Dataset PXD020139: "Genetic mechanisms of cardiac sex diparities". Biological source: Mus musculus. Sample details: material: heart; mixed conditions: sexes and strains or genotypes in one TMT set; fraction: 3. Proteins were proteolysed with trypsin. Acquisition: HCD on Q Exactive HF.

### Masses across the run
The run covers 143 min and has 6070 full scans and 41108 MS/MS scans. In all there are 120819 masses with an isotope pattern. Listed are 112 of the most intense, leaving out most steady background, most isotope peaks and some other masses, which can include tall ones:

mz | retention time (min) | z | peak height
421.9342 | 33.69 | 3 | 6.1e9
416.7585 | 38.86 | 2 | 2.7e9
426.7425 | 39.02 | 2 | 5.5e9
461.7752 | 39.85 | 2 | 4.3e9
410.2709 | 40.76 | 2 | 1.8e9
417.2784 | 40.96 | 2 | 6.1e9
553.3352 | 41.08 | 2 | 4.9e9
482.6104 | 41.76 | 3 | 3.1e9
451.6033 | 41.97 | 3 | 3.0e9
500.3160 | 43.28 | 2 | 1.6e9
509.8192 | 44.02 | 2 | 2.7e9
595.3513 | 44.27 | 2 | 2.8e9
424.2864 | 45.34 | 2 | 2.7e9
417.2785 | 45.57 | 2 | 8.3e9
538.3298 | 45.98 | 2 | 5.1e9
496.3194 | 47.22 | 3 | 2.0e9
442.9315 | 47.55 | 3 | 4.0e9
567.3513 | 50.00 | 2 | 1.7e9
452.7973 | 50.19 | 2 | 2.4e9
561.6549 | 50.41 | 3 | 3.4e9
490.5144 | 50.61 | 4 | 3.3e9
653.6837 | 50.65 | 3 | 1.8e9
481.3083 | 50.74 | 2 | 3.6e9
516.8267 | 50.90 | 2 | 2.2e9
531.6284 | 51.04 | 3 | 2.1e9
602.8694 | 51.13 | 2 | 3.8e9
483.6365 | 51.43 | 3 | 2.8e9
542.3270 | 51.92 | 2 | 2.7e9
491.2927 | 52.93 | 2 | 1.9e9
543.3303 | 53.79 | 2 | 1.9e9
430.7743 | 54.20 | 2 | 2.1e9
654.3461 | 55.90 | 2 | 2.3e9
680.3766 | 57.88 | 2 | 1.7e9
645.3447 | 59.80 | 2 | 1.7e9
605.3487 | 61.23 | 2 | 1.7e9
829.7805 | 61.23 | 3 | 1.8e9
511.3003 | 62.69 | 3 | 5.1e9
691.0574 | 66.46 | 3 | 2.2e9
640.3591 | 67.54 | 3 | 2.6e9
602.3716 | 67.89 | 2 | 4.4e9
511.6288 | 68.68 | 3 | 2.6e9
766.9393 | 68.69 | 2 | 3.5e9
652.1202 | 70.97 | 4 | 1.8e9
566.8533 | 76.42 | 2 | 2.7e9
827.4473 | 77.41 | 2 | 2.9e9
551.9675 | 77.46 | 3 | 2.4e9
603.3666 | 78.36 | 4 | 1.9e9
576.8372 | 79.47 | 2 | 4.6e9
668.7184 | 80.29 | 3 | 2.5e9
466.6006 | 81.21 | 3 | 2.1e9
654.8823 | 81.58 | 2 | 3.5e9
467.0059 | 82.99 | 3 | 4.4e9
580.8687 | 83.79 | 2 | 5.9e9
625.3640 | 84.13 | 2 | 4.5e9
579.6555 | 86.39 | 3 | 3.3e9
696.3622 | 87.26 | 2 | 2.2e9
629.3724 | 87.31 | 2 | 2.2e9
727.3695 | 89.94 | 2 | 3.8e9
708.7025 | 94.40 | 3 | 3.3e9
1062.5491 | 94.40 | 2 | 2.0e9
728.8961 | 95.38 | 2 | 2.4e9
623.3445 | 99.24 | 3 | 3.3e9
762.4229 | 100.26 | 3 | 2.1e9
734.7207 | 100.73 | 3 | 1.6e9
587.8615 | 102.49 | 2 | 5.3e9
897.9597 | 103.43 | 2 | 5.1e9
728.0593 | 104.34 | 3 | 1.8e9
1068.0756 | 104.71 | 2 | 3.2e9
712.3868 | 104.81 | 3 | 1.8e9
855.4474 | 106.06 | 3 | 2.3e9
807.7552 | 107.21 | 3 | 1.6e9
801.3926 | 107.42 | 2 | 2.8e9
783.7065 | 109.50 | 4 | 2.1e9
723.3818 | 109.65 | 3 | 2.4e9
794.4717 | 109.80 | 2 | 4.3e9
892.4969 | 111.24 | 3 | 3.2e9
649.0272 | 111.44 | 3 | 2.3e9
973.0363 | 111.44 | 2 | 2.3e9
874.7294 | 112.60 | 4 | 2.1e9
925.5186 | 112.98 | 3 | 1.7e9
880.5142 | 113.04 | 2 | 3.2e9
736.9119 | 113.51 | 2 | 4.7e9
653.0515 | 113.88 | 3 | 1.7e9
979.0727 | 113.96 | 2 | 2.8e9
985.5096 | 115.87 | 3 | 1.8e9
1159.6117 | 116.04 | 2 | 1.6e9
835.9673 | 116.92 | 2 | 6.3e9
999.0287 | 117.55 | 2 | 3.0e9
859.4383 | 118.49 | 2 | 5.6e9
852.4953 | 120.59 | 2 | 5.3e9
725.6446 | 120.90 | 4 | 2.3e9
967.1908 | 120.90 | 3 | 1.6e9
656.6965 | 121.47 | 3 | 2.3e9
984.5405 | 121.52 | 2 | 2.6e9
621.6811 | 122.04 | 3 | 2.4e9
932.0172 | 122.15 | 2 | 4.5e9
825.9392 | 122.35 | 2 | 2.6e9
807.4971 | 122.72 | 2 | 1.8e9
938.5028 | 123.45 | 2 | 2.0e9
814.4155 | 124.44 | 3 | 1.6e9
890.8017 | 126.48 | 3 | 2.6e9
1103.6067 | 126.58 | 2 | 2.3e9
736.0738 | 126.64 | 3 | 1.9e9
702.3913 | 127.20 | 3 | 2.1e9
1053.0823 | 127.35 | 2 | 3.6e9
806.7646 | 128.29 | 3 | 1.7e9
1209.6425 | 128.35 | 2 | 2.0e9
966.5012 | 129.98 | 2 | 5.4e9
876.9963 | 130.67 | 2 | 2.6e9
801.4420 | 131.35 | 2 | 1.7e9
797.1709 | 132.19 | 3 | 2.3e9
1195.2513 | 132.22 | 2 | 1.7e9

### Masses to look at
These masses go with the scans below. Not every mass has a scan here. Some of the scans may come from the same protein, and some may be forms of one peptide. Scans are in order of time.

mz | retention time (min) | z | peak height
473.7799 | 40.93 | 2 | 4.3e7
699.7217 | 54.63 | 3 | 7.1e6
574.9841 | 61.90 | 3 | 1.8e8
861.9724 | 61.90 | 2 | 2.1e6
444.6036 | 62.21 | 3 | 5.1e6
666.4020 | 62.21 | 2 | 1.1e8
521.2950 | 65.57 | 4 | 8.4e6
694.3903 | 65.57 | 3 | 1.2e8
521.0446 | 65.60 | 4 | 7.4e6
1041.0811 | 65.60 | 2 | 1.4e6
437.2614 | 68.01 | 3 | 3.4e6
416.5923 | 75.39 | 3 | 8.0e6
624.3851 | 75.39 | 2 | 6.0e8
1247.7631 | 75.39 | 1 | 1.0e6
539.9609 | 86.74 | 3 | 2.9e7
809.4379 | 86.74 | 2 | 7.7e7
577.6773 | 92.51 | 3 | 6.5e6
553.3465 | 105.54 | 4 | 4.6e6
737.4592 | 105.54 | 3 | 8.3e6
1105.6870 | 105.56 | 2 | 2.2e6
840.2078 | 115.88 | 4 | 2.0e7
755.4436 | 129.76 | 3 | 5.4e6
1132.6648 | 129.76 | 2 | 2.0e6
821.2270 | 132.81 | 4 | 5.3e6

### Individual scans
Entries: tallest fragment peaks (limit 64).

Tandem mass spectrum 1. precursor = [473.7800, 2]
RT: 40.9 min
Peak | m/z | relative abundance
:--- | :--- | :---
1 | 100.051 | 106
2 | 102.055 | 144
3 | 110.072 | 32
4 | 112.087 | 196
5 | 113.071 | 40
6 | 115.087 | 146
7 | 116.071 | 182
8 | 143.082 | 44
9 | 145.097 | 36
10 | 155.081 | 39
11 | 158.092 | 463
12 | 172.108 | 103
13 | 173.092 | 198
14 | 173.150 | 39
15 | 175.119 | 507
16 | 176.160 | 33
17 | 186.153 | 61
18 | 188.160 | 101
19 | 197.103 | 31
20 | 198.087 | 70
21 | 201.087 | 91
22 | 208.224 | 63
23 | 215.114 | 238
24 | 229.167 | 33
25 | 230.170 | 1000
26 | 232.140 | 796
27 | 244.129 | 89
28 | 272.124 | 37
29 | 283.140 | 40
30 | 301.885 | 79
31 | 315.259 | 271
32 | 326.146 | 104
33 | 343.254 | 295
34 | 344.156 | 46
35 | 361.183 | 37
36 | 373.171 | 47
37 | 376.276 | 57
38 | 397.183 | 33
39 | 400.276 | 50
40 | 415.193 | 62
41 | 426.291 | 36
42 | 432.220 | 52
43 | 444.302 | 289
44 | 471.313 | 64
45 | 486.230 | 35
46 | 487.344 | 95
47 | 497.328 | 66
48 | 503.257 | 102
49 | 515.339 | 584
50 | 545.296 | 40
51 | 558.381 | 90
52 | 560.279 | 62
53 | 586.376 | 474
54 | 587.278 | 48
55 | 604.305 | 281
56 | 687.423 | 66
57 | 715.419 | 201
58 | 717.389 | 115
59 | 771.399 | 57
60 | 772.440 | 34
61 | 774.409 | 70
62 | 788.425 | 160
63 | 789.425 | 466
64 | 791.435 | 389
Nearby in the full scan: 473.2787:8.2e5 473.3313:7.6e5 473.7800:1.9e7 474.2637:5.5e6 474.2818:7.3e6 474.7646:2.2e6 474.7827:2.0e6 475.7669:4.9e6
Shortlist: {"(tmt)-ITAAEGR": "very strong"}
Protein: MICOS complex subunit Mic60 (Immt, Q8CAQ8)
Fragment annotation:
- 102.055: immonium E
- 112.087: immonium R-17
- 115.087: AA-28 internal
- 143.082: AA internal
- 145.097: TA-28 internal
- 155.081: TA-18 internal
- 158.092: y1-17
- 173.092: TA internal
- 175.119: y1
- 201.087: AE internal
- 215.114: y2-17
- 230.170: cleaved tag
- 232.140: y2
- 244.129: TAA internal
- 272.124: AAE internal
- 315.259: a1
- 343.254: b1
- 344.156: y3-17
- 361.183: y3
- 373.171: TAAE internal
- 415.193: y4-17
- 426.291: b2-18
- 432.220: y4
- 444.302: b2
- 486.230: y5-17
- 487.344: a3
- 497.328: b3-18
- 503.257: y5
- 515.339: b3
- 558.381: a4
- 586.376: b4
- 587.278: y6-17
- 604.305: y6
- 687.423: a5
- 715.419: b5
- 772.440: b6

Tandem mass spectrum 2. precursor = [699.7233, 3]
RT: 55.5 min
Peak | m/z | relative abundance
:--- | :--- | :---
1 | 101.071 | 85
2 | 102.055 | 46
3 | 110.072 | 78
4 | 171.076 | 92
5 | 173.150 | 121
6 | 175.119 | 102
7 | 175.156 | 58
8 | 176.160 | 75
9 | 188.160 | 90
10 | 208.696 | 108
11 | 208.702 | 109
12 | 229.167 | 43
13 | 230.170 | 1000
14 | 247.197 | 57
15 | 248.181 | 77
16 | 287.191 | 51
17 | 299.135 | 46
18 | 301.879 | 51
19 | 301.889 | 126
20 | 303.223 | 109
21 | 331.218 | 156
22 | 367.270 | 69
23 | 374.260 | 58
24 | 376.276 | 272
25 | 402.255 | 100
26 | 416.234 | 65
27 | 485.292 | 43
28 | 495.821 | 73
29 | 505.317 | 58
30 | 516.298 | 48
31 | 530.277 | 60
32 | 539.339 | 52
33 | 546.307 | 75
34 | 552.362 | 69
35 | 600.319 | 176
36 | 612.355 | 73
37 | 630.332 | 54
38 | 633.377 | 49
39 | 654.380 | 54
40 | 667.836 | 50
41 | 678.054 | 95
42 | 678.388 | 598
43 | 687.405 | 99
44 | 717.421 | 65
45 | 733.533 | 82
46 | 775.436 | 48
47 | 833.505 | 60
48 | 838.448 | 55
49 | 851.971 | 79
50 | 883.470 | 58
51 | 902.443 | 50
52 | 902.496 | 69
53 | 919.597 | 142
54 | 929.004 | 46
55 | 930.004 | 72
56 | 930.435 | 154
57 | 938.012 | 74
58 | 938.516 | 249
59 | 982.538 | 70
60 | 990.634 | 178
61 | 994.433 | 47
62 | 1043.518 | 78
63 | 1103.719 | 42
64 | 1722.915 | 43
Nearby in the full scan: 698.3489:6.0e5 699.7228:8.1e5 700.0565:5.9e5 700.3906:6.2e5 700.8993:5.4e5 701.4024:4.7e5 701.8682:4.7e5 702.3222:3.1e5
Shortlist: {"(tmt)-TAM(ox)DNSEIAGEK(tmt)K(tmt)": "very strong"}
Protein: MICOS complex subunit Mic60 (Immt, Q8CAQ8)
Fragment annotation:
- 102.055: immonium E
- 230.170: cleaved tag
- 303.223: a1
- 331.218: b1
- 367.270: y2(2+)
- 374.260: a2
- 376.276: y1
- 402.255: b2
- 485.292: b3-64
- 495.821: y5(2+)
- 552.362: y6(2+)
- 600.319: b4-64
- 678.388: prec-64(3+)
- 717.421: y9(2+)
- 733.533: y2
- 919.597: y4
- 930.435: b7-64
- 990.634: y5
- 994.433: b7
- 1043.518: b8-64
- 1103.719: y6

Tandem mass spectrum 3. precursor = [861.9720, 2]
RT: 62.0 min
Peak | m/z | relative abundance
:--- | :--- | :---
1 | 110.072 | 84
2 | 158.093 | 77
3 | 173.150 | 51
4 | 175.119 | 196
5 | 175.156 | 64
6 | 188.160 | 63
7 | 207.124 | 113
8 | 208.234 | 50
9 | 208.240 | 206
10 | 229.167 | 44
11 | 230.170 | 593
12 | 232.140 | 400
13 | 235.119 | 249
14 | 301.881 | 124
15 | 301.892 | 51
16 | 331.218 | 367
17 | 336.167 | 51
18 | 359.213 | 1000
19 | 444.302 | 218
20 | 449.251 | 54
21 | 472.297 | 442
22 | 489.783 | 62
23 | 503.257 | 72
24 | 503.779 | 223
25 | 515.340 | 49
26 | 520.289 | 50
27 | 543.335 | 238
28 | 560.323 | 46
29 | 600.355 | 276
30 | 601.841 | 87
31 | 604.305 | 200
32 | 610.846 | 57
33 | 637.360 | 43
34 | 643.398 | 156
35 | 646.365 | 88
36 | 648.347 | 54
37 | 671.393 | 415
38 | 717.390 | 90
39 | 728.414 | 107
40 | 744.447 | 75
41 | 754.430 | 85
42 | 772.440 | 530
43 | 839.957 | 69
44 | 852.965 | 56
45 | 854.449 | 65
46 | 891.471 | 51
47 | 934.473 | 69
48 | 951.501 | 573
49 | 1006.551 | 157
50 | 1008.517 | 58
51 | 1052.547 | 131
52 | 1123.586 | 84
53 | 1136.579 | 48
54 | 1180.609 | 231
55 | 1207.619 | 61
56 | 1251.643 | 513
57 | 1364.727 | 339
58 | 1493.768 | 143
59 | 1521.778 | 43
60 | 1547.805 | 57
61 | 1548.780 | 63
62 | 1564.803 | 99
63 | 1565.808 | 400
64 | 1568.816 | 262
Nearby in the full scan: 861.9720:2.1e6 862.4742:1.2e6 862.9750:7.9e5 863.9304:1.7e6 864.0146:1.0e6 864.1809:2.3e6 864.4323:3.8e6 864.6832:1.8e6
Relative to scan 1, this peptide measures about 776.38 Da heavier. Recurring here: scan 1's y1, y2, y5 and y6.
Shortlist: {"(tmt)-EIAGATPHITAAEGR": "very strong"}
Protein: MICOS complex subunit Mic60 (Immt, Q8CAQ8)
Fragment annotation:
- 110.072: immonium H
- 158.093: y1-17
- 175.119: y1
- 207.124: PH-28 internal
- 230.170: cleaved tag
- 232.140: y2
- 235.119: PH internal
- 331.218: a1
- 336.167: TPH internal
- 359.213: b1
- 444.302: a2
- 449.251: TPHI internal
- 472.297: b2
- 503.257: y5
- 503.779: b8(2+)
- 515.340: a3
- 520.289: PHITA internal
- 543.335: b3
- 560.323: b9(2+)
- 600.355: b4
- 601.841: b10-18(2+)
- 604.305: y6
- 610.846: b10(2+)
- 637.360: b11-18(2+)
- 643.398: a5
- 646.365: b11(2+)
- 671.393: b5
- 717.390: y7
- 744.447: a6
- 754.430: b6-18
- 772.440: b6
- 852.965: prec-18(2+)
- 854.449: y8
- 934.473: y9-17
- 951.501: y9
- 1006.551: b8
- 1052.547: y10
- 1123.586: y11
- 1180.609: y12
- 1251.643: y13
- 1364.727: y14

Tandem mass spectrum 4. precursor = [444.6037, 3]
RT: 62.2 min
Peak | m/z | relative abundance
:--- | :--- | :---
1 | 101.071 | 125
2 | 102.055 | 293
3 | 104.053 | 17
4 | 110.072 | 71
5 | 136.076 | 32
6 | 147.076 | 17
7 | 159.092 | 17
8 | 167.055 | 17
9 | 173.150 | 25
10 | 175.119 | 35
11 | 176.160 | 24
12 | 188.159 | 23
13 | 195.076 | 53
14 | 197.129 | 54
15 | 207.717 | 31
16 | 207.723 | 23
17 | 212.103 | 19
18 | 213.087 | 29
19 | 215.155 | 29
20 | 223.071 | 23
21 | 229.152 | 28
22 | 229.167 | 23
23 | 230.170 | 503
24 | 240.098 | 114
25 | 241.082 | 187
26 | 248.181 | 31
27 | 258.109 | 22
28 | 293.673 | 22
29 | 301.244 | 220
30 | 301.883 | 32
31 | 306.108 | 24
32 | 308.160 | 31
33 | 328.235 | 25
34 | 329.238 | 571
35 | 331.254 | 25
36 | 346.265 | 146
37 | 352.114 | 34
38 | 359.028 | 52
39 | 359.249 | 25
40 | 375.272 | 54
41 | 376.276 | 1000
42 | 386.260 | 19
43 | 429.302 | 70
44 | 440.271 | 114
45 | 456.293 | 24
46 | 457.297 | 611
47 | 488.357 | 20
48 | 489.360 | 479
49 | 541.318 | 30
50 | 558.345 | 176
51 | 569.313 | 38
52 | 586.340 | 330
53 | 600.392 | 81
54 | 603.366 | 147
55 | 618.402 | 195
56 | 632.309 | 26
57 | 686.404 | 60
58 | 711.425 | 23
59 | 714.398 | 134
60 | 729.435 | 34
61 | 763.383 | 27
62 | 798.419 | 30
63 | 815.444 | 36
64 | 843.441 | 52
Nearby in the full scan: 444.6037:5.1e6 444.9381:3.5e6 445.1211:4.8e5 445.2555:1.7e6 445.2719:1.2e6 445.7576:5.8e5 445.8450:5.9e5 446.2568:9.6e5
Shortlist: {"(tmt)-VQEQELK(tmt)": "very strong"}
Protein: MICOS complex subunit Mic60 (Immt, Q8CAQ8)
Fragment annotation:
- 101.071: immonium Q
- 102.055: immonium E
- 230.170: cleaved tag
- 240.098: QE-18 internal
- 258.109: QE internal
- 301.244: a1
- 329.238: b1
- 359.249: y1-17
- 376.276: y1
- 429.302: a2
- 440.271: b2-17
- 457.297: b2
- 489.360: y2
- 558.345: a3
- 569.313: b3-17
- 586.340: b3
- 600.392: y3-18
- 618.402: y3
- 686.404: a4
- 714.398: b4
- 729.435: y4-17
- 815.444: a5
- 843.441: b5

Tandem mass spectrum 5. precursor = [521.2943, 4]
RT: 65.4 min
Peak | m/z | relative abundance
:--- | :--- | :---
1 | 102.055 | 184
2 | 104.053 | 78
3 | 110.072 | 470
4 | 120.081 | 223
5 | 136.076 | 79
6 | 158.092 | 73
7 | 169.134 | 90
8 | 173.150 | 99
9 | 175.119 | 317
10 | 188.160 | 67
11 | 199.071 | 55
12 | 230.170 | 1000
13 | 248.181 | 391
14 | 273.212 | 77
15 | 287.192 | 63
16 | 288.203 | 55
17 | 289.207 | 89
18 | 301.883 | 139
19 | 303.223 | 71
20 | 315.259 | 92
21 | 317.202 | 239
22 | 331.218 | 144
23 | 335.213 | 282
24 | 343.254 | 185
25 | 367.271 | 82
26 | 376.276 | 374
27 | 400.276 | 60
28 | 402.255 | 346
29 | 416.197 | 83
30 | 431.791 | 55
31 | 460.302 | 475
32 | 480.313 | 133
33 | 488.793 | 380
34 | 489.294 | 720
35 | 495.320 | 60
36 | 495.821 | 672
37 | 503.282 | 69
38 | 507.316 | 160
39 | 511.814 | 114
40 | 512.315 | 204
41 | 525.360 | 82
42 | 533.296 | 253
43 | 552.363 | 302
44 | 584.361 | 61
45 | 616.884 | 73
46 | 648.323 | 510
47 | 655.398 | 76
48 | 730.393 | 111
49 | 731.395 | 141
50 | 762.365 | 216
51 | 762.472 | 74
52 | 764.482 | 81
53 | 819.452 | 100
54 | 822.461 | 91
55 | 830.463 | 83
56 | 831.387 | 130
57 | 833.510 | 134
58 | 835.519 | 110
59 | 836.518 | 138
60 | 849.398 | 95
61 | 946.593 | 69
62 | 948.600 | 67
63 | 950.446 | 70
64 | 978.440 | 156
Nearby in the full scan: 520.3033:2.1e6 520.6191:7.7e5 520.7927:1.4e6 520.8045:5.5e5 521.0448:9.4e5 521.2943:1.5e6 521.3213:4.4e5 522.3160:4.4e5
Shortlist: {"(tmt)-TAMDNSEIAGEK(tmt)K(tmt) as its M+1 isotope": "very strong"}
Protein: MICOS complex subunit Mic60 (Immt, Q8CAQ8)
Fragment annotation:
- 102.055: immonium E
- 104.053: immonium M
- 230.170: cleaved tag
- 303.223: a1
- 331.218: b1
- 367.271: y2(2+)
- 376.276: y1
- 402.255: b2
- 431.791: y3(2+)
- 460.302: y4(2+)
- 495.821: y5(2+)
- 533.296: b3
- 552.363: y6(2+)
- 616.884: y7(2+)
- 648.323: b4
- 762.365: b5
- 831.387: b6-18
- 849.398: b6
- 950.446: a7
- 978.440: b7

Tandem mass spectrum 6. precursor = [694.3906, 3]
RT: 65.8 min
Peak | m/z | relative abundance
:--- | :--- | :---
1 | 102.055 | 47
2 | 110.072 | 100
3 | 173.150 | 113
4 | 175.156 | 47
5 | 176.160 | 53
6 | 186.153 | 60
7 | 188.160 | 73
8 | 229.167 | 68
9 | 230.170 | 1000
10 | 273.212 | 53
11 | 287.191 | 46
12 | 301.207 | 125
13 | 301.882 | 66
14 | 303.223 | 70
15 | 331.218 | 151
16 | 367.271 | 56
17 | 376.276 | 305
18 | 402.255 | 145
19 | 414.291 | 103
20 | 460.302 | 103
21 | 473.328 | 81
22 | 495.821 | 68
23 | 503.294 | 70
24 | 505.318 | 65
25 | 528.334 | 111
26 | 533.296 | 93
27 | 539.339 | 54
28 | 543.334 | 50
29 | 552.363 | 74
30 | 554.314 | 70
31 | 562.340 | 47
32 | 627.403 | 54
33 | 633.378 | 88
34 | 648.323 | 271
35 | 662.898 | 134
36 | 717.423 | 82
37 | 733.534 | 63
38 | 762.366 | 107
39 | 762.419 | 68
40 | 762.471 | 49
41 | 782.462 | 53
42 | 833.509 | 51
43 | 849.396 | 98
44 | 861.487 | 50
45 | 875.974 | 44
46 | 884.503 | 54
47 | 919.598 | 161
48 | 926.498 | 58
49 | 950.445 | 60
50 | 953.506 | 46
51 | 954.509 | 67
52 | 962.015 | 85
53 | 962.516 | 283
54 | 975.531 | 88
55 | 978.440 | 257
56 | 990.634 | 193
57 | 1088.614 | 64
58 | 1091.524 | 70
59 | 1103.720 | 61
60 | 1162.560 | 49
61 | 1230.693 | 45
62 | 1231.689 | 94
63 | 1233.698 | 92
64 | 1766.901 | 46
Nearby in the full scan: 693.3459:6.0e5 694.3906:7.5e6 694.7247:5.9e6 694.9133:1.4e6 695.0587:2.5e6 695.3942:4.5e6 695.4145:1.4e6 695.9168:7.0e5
Compared with scan 2, the neutral mass is about 16.00 Da lighter. The peaks in common include scan 2's y2, y2(2+), y4, y5, y5(2+), y6, y6(2+) and y9(2+). Shifted by that mass: that scan's b7 to 978.440.
Shortlist: {"(tmt)-TAMDNSEIAGEK(tmt)K(tmt)": "very strong"}
Protein: MICOS complex subunit Mic60 (Immt, Q8CAQ8)
Fragment annotation:
- 102.055: immonium E
- 230.170: cleaved tag
- 303.223: a1
- 331.218: b1
- 367.271: y2(2+)
- 376.276: y1
- 402.255: b2
- 460.302: y4(2+)
- 495.821: y5(2+)
- 533.296: b3
- 552.363: y6(2+)
- 648.323: b4
- 717.423: y9(2+)
- 733.534: y2
- 762.366: b5
- 849.396: b6
- 875.974: y12(2+)
- 919.598: y4
- 950.445: a7
- 978.440: b7
- 990.634: y5
- 1091.524: b8
- 1103.720: y6
- 1162.560: b9
Likely also present: (tmt)-AINVQEEK(tmt) (2+), giving b2 414.291, y2 505.318, b3 528.334, b4 627.403, y4 762.419, y5 861.487, b6 884.503, y6 975.531, y7 1088.614

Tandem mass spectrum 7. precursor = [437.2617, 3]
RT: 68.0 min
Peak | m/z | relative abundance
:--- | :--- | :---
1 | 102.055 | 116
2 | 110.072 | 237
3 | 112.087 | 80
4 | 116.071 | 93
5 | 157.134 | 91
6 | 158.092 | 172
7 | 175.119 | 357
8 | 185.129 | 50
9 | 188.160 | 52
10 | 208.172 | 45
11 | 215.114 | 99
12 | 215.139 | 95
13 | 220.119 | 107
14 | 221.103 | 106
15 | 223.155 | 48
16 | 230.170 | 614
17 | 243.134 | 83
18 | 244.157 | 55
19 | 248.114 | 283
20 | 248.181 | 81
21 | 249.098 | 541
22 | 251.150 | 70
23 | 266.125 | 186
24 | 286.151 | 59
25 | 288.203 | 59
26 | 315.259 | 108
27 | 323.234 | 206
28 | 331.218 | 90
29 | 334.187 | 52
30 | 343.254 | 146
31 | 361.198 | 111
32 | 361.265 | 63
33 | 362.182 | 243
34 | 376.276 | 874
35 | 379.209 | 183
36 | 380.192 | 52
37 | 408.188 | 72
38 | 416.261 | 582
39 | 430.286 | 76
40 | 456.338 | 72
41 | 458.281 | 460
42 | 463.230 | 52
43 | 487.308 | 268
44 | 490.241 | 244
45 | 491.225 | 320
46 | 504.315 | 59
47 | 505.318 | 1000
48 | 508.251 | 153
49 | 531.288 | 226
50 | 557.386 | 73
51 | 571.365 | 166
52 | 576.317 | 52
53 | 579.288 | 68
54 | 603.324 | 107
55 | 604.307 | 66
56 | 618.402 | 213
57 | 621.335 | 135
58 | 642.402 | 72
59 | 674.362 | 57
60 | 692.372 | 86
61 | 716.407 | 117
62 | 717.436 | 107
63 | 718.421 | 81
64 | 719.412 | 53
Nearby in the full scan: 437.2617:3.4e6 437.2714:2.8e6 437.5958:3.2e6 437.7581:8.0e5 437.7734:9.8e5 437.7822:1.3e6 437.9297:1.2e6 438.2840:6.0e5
Shortlist: {"QHIELALEK(tmt)": "very strong"}
Protein: MICOS complex subunit Mic60 (Immt, Q8CAQ8)
Fragment annotation:
- 102.055: immonium E
- 110.072: immonium H
- 157.134: LA-28 internal
- 185.129: LA internal
- 215.139: IE-28 internal
- 223.155: HI-28 internal
- 230.170: cleaved tag
- 243.134: IE internal
- 244.157: y2-18(2+)
- 248.114: b2-18
- 249.098: b2-17
- 251.150: HI internal
- 266.125: b2
- 361.198: b3-18
- 362.182: b3-17
- 376.276: y1
- 379.209: b3
- 380.192: HIE internal
- 487.308: y2-18
- 490.241: b4-18
- 491.225: b4-17
- 505.318: y2
- 508.251: b4
- 603.324: b5-18
- 604.307: b5-17
- 618.402: y3
- 621.335: b5
- 674.362: b6-18
- 692.372: b6

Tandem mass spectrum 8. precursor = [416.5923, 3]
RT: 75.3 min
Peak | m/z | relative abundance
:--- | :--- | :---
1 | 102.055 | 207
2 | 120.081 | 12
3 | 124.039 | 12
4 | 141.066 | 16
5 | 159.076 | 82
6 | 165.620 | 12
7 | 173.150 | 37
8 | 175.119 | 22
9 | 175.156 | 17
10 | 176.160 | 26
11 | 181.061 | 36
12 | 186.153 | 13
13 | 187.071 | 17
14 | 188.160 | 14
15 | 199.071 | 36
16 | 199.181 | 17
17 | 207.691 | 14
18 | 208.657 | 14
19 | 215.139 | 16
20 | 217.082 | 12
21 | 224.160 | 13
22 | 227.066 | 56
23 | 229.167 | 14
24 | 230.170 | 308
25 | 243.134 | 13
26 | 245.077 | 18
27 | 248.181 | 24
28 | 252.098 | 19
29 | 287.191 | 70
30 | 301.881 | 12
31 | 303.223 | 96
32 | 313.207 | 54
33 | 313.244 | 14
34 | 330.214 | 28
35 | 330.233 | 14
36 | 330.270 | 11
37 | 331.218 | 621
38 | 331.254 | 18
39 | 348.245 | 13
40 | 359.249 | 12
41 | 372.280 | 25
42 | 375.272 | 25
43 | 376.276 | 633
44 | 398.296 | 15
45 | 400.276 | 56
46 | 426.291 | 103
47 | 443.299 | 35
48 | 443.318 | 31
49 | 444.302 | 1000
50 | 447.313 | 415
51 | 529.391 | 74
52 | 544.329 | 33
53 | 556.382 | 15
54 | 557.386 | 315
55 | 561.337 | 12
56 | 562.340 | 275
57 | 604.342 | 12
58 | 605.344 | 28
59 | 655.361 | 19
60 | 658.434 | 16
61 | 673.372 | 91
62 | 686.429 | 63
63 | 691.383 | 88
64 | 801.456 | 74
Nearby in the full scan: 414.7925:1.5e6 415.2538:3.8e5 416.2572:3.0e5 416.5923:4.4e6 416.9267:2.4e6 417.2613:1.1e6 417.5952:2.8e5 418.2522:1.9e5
Shortlist: {"(tmt)-TIIEDAK(tmt)": "very strong"}
Protein: MICOS complex subunit Mic60 (Immt, Q8CAQ8)
Fragment annotation:
- 102.055: immonium E
- 159.076: DA-28 internal
- 187.071: DA internal
- 215.139: IE-28 internal
- 217.082: ED-28 internal
- 224.160: y2(2+)
- 227.066: ED-18 internal
- 230.170: cleaved tag
- 243.134: IE internal
- 245.077: ED internal
- 303.223: a1
- 331.218: b1
- 359.249: y1-17
- 376.276: y1
- 426.291: b2-18
- 444.302: b2
- 447.313: y2
- 529.391: a3
- 544.329: y3-18
- 557.386: b3
- 562.340: y3
- 658.434: a4
- 673.372: y4-18
- 686.429: b4
- 691.383: y4
- 801.456: b5

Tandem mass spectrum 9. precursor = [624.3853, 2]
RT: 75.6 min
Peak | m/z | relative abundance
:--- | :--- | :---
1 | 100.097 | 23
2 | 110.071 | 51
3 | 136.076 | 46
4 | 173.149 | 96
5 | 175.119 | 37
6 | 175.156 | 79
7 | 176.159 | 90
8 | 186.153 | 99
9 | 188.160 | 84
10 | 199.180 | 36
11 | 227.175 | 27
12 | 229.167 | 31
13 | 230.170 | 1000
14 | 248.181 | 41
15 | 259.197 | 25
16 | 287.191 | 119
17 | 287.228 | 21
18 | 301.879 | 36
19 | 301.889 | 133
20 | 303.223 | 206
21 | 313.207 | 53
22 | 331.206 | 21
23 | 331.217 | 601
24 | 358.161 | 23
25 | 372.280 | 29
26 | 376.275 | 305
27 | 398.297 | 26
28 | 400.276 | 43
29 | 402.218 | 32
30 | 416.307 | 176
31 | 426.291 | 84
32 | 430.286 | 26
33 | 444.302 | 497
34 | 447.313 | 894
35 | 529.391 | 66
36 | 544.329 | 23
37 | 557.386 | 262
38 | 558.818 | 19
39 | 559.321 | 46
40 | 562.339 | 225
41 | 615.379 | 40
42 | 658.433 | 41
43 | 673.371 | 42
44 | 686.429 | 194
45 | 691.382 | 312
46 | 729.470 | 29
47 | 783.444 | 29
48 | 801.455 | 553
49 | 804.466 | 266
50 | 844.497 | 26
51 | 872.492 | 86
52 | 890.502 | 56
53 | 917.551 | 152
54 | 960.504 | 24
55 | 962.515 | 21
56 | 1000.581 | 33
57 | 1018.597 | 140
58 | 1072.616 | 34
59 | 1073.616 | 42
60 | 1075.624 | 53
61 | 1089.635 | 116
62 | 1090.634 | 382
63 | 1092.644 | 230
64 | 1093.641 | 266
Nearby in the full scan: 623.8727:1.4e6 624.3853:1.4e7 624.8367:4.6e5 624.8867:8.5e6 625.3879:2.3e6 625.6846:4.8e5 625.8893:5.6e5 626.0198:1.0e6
Same neutral mass as scan 8, in a different charge state and at about the same time. Shared peaks include scan 8's b2, b3, b4, b5, y1, y2, y3 and y4.
Shortlist: {"(tmt)-TIIEDAK(tmt)": "very strong"}
Protein: MICOS complex subunit Mic60 (Immt, Q8CAQ8)
Fragment annotation:
- 199.180: II-28 internal
- 227.175: II internal
- 230.170: cleaved tag
- 303.223: a1
- 331.217: b1
- 358.161: IED internal
- 376.275: y1
- 416.307: a2
- 426.291: b2-18
- 430.286: y2-17
- 444.302: b2
- 447.313: y2
- 529.391: a3
- 544.329: y3-18
- 557.386: b3
- 562.339: y3
- 615.379: prec-18(2+)
- 658.433: a4
- 673.371: y4-18
- 686.429: b4
- 691.382: y4
- 783.444: b5-18
- 801.455: b5
- 804.466: y5
- 844.497: a6
- 872.492: b6
- 917.551: y6

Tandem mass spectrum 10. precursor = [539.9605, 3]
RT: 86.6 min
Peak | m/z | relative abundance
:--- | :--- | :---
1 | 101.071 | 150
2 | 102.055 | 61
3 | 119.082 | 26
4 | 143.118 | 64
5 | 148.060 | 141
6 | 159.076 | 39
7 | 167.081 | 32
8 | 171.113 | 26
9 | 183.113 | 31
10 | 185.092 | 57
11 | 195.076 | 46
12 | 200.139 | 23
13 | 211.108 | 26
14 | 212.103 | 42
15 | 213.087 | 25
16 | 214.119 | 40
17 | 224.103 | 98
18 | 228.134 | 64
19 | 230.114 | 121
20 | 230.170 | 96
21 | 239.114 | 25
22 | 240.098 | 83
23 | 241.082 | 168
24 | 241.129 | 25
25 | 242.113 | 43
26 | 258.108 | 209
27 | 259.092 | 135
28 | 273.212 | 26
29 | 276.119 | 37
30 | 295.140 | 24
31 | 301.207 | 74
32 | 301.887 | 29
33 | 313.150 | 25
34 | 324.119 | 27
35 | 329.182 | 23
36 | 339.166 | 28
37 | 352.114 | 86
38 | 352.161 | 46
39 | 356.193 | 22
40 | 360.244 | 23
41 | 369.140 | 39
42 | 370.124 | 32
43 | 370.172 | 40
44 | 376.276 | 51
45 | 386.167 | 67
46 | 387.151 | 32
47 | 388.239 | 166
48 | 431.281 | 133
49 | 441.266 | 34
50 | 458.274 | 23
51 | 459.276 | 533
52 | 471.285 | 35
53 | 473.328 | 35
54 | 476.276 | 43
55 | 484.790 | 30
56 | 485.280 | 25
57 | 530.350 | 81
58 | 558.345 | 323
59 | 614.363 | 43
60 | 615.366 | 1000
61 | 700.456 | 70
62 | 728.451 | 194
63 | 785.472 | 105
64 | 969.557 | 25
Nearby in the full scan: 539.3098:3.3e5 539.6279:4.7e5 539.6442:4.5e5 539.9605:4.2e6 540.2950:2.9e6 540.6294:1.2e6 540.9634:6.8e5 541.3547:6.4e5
Shortlist: {"(tmt)-ASAVGIGTTQVQQE": "very strong"}
Protein: MICOS complex subunit Mic60 (Immt, Q8CAQ8)
Fragment annotation:
- 101.071: immonium Q
- 102.055: immonium E
- 143.118: AV-28 internal
- 148.060: y1
- 159.076: SA internal
- 171.113: AV internal
- 200.139: QV-28 internal
- 212.103: TQ-18 internal
- 228.134: QV internal
- 230.114: TQ internal
- 230.170: cleaved tag
- 258.108: y2-18
- 259.092: y2-17
- 273.212: a1
- 276.119: y2
- 301.207: b1
- 329.182: TQV internal
- 356.193: QVQ internal
- 360.244: a2
- 386.167: y3-18
- 387.151: y3-17
- 388.239: b2
- 431.281: a3
- 441.266: b3-18
- 459.276: b3
- 530.350: a4
- 558.345: b4
- 615.366: b5
- 700.456: a6
- 728.451: b6
- 785.472: b7
- 969.557: b9-18

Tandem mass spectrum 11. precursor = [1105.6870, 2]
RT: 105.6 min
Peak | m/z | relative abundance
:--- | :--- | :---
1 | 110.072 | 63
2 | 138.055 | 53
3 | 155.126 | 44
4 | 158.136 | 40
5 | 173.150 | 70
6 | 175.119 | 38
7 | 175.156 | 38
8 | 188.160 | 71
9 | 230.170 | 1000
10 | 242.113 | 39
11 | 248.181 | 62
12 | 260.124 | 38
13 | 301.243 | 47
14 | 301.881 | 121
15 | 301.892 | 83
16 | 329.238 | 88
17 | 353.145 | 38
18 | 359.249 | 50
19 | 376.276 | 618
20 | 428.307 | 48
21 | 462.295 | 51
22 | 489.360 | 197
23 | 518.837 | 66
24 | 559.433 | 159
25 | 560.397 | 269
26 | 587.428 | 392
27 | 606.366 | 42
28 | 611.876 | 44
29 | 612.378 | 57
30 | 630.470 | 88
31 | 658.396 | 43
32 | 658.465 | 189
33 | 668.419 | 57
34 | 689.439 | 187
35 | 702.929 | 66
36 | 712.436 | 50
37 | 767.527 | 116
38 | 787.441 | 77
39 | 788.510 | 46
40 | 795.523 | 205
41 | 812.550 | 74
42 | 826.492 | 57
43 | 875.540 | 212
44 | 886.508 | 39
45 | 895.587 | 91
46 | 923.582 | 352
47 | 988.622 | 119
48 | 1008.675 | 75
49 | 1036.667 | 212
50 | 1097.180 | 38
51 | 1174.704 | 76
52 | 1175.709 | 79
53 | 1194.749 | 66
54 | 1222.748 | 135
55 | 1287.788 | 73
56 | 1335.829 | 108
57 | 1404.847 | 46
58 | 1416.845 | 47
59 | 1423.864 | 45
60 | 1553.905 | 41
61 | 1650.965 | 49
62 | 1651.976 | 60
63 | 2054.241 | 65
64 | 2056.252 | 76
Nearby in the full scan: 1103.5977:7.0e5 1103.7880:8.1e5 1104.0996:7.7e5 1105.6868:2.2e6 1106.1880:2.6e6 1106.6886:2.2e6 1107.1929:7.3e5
Shortlist: {"(tmt)-K(tmt)AHQLWLSVEALK(tmt)": "very strong"}
Protein: MICOS complex subunit Mic60 (Immt, Q8CAQ8)
Fragment annotation:
- 110.072: immonium H
- 230.170: cleaved tag
- 359.249: y1-17
- 376.276: y1
- 489.360: y2
- 559.433: a1
- 560.397: y3
- 587.428: b1
- 611.876: b6(2+)
- 612.378: b6(2+)+i
- 630.470: a2
- 658.465: b2
- 668.419: b7(2+)
- 689.439: y4
- 702.929: b8-18(2+)
- 767.527: a3
- 788.510: y5
- 795.523: b3
- 875.540: y6
- 895.587: a4
- 923.582: b4
- 988.622: y7
- 1008.675: a5
- 1036.667: b5
- 1097.180: prec-17(2+)
- 1174.704: y8
- 1175.709: y8+i
- 1194.749: a6
- 1222.748: b6
- 1287.788: y9
- 1335.829: b7
- 1404.847: b8-18
- 1650.965: b10
- 1651.976: b10+i

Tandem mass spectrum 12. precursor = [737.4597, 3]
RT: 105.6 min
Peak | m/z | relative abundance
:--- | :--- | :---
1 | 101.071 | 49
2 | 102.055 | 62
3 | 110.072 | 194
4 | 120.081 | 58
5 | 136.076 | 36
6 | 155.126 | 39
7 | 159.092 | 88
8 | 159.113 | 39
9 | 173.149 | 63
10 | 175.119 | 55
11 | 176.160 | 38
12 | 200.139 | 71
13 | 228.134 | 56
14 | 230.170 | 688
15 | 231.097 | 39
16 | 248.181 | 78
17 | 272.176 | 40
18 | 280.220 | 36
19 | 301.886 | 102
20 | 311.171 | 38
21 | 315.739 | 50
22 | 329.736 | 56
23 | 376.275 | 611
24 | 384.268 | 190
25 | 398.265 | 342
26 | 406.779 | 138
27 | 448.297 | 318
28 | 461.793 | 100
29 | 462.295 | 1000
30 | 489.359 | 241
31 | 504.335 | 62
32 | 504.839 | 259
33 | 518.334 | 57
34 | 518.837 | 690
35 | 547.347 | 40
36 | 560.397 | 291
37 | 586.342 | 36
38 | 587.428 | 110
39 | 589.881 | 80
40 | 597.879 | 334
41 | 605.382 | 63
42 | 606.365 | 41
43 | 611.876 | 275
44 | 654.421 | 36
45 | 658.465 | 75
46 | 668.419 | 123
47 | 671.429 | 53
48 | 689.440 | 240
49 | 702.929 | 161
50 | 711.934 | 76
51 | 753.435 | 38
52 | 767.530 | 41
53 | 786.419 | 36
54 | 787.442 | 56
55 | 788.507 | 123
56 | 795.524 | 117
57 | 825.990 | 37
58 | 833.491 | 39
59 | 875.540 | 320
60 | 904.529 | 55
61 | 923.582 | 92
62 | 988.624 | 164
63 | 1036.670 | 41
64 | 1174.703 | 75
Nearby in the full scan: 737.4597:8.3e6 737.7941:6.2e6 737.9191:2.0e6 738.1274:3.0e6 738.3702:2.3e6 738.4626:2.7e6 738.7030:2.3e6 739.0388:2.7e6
Same neutral mass as scan 11, at another charge and at about the same time. Shared peaks include that scan's y1, y2, y3, y4, y5, y6, y7 and y8.
Shortlist: {"(tmt)-K(tmt)AHQLWLSVEALK(tmt)": "very strong"}
Protein: MICOS complex subunit Mic60 (Immt, Q8CAQ8)
Fragment annotation:
- 101.071: immonium Q
- 102.055: immonium E
- 110.072: immonium H
- 159.092: immonium W
- 230.170: cleaved tag
- 329.736: b2(2+)
- 376.275: y1
- 398.265: b3(2+)
- 462.295: b4(2+)
- 489.359: y2
- 518.837: b5(2+)
- 560.397: y3
- 587.428: b1
- 611.876: b6(2+)
- 658.465: b2
- 668.419: b7(2+)
- 671.429: y4-18
- 689.440: y4
- 702.929: b8-18(2+)
- 711.934: b8(2+)
- 767.530: a3
- 788.507: y5
- 795.524: b3
- 825.990: b10(2+)
- 875.540: y6
- 923.582: b4
- 988.624: y7
- 1036.670: b5
- 1174.703: y8

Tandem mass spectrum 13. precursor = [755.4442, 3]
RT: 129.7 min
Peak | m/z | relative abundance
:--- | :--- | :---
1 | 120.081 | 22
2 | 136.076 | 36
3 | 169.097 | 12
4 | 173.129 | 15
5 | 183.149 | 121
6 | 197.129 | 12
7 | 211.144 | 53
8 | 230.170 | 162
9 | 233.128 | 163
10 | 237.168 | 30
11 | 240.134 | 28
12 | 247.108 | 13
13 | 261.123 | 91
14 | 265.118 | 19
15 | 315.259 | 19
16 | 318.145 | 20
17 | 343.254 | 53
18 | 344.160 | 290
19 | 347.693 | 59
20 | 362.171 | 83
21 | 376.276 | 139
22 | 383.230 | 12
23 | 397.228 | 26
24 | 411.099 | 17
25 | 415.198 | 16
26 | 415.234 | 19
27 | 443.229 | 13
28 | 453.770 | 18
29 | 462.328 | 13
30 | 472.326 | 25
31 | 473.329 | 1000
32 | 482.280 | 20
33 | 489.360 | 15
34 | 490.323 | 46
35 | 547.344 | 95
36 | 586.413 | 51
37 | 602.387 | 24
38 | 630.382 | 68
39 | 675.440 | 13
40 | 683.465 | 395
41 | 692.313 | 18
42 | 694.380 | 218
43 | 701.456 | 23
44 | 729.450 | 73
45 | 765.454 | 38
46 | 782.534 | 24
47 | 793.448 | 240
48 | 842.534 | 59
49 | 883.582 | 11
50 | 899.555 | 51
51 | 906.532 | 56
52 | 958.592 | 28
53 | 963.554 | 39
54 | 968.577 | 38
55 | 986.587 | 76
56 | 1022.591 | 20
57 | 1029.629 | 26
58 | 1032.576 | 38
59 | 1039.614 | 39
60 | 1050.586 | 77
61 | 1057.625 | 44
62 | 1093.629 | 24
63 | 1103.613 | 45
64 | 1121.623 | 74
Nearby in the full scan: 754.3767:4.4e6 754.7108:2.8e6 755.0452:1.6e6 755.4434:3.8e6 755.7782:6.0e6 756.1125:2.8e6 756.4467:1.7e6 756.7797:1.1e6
Shortlist: {"(tmt)-LFGM(ox)VLGSAPYTVPLPK(tmt)": "very strong"}
Protein: MICOS complex subunit Mic60 (Immt, Q8CAQ8)
Fragment annotation:
- 120.081: immonium F
- 136.076: immonium Y
- 169.097: AP internal
- 183.149: PL-28 internal
- 197.129: VP internal
- 211.144: PL internal
- 230.170: cleaved tag
- 233.128: PY-28 internal
- 237.168: y2(2+)
- 247.108: YT-18 internal
- 261.123: PY internal
- 265.118: YT internal
- 315.259: a1
- 343.254: b1
- 344.160: PYT-18 internal
- 362.171: PYT internal
- 376.276: y1
- 462.328: a2
- 473.329: y2
- 490.323: b2
- 547.344: b3
- 586.413: y3
- 630.382: b4-64
- 683.465: y4
- 694.380: b4
- 729.450: b5-64
- 765.454: a5
- 782.534: y5
- 793.448: b5
- 842.534: b6-64
- 883.582: y6
- 899.555: b7-64
- 906.532: b6
- 963.554: b7
- 986.587: b8-64
- 1022.591: a8
- 1032.576: b8-18
- 1050.586: b8
- 1057.625: b9-64
- 1093.629: a9
- 1103.613: b9-18
- 1121.623: b9

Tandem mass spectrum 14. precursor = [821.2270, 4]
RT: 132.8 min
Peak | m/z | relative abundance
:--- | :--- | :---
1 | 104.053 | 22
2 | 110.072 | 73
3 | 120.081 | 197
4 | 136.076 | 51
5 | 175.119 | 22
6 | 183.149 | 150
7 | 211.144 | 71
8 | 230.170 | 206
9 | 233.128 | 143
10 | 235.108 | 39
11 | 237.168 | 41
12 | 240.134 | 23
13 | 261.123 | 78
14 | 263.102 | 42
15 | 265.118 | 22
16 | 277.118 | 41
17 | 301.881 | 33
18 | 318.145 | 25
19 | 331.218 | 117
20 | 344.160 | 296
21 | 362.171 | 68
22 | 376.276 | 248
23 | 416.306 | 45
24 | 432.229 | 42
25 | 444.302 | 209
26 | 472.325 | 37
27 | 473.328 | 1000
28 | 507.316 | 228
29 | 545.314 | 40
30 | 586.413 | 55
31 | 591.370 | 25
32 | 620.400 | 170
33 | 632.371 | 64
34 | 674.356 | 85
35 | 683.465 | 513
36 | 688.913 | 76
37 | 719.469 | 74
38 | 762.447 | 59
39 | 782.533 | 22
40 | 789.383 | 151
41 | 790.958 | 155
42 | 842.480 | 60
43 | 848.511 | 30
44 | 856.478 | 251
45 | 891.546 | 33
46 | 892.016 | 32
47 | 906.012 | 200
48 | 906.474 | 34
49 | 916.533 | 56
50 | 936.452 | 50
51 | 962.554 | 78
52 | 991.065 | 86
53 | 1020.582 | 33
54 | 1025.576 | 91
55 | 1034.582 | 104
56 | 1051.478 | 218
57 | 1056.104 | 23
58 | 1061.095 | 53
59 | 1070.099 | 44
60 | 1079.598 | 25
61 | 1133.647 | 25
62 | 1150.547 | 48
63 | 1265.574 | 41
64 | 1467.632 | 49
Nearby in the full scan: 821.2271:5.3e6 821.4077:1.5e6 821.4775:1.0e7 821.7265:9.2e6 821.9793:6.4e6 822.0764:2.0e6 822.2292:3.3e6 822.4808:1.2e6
Against scan 13, this peptide measures about 1017.57 Da heavier. Shared peaks include scan 13's y1, y2, y2(2+), y3, y4 and y5.
Shortlist: {"(tmt)-TIPYSDK(tmt)LFGMVLGSAPYTVPLPK(tmt)": "very strong"}
Protein: MICOS complex subunit Mic60 (Immt, Q8CAQ8)
Fragment annotation:
- 104.053: immonium M
- 120.081: immonium F
- 136.076: immonium Y
- 183.149: IP-28 internal
- 211.144: IP internal
- 230.170: cleaved tag
- 233.128: PY-28 internal
- 237.168: y2(2+)
- 261.123: PY internal
- 265.118: YT internal
- 331.218: b1
- 344.160: PYT-18 internal
- 362.171: PYT internal
- 376.276: y1
- 416.306: a2
- 444.302: b2
- 473.328: y2
- 586.413: y3
- 632.371: b7(2+)
- 683.465: y4
- 688.913: b8(2+)
- 762.447: b9(2+)
- 782.533: y5
- 790.958: b10(2+)
- 856.478: b11(2+)
- 906.012: b12(2+)
- 906.474: b6
- 962.554: b13(2+)
- 991.065: b14(2+)
- 1025.576: b15-18(2+)
- 1034.582: b15(2+)
- 1061.095: b16-18(2+)
- 1070.099: b16(2+)

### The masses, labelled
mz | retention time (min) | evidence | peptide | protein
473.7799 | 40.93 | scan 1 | (tmt)-ITAAEGR | Immt
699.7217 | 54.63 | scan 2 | (tmt)-TAM(ox)DNSEIAGEK(tmt)K(tmt) | Immt
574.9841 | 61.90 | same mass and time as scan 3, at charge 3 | (tmt)-EIAGATPHITAAEGR | Immt
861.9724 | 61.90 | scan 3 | (tmt)-EIAGATPHITAAEGR | Immt
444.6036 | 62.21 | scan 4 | (tmt)-VQEQELK(tmt) | Immt
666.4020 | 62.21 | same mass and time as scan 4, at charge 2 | (tmt)-VQEQELK(tmt) | Immt
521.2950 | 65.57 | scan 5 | (tmt)-TAMDNSEIAGEK(tmt)K(tmt) as its M+1 isotope | Immt
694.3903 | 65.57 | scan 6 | (tmt)-TAMDNSEIAGEK(tmt)K(tmt) | Immt
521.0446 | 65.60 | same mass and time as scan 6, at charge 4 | (tmt)-TAMDNSEIAGEK(tmt)K(tmt) | Immt
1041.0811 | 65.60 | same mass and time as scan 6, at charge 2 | (tmt)-TAMDNSEIAGEK(tmt)K(tmt) | Immt
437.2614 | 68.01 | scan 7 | QHIELALEK(tmt) | Immt
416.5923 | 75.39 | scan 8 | (tmt)-TIIEDAK(tmt) | Immt
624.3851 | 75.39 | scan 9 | (tmt)-TIIEDAK(tmt) | Immt
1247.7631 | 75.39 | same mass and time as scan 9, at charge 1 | (tmt)-TIIEDAK(tmt) | Immt
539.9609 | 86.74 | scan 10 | (tmt)-ASAVGIGTTQVQQE | Immt
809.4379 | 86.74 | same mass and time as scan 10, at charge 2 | (tmt)-ASAVGIGTTQVQQE | Immt
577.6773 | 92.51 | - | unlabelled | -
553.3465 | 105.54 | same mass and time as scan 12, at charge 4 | (tmt)-K(tmt)AHQLWLSVEALK(tmt) | Immt
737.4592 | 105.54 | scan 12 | (tmt)-K(tmt)AHQLWLSVEALK(tmt) | Immt
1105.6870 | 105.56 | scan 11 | (tmt)-K(tmt)AHQLWLSVEALK(tmt) | Immt
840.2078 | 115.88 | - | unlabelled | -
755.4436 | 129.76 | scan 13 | (tmt)-LFGM(ox)VLGSAPYTVPLPK(tmt) | Immt
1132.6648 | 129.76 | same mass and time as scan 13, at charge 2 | (tmt)-LFGM(ox)VLGSAPYTVPLPK(tmt) | Immt
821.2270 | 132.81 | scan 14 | (tmt)-TIPYSDK(tmt)LFGMVLGSAPYTVPLPK(tmt) | Immt

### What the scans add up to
- Scans 1, 2, 3, 4, 5, 6, 7, 8, 9, 10, 11, 12, 13 and 14: 10 peptides of MICOS complex subunit Mic60 (Immt, Q8CAQ8). These scans cover residues 78-101, 257-269, 306-312, 315-329, 427-435, 499-505, 564-576 and 744-757 of its 757 residues.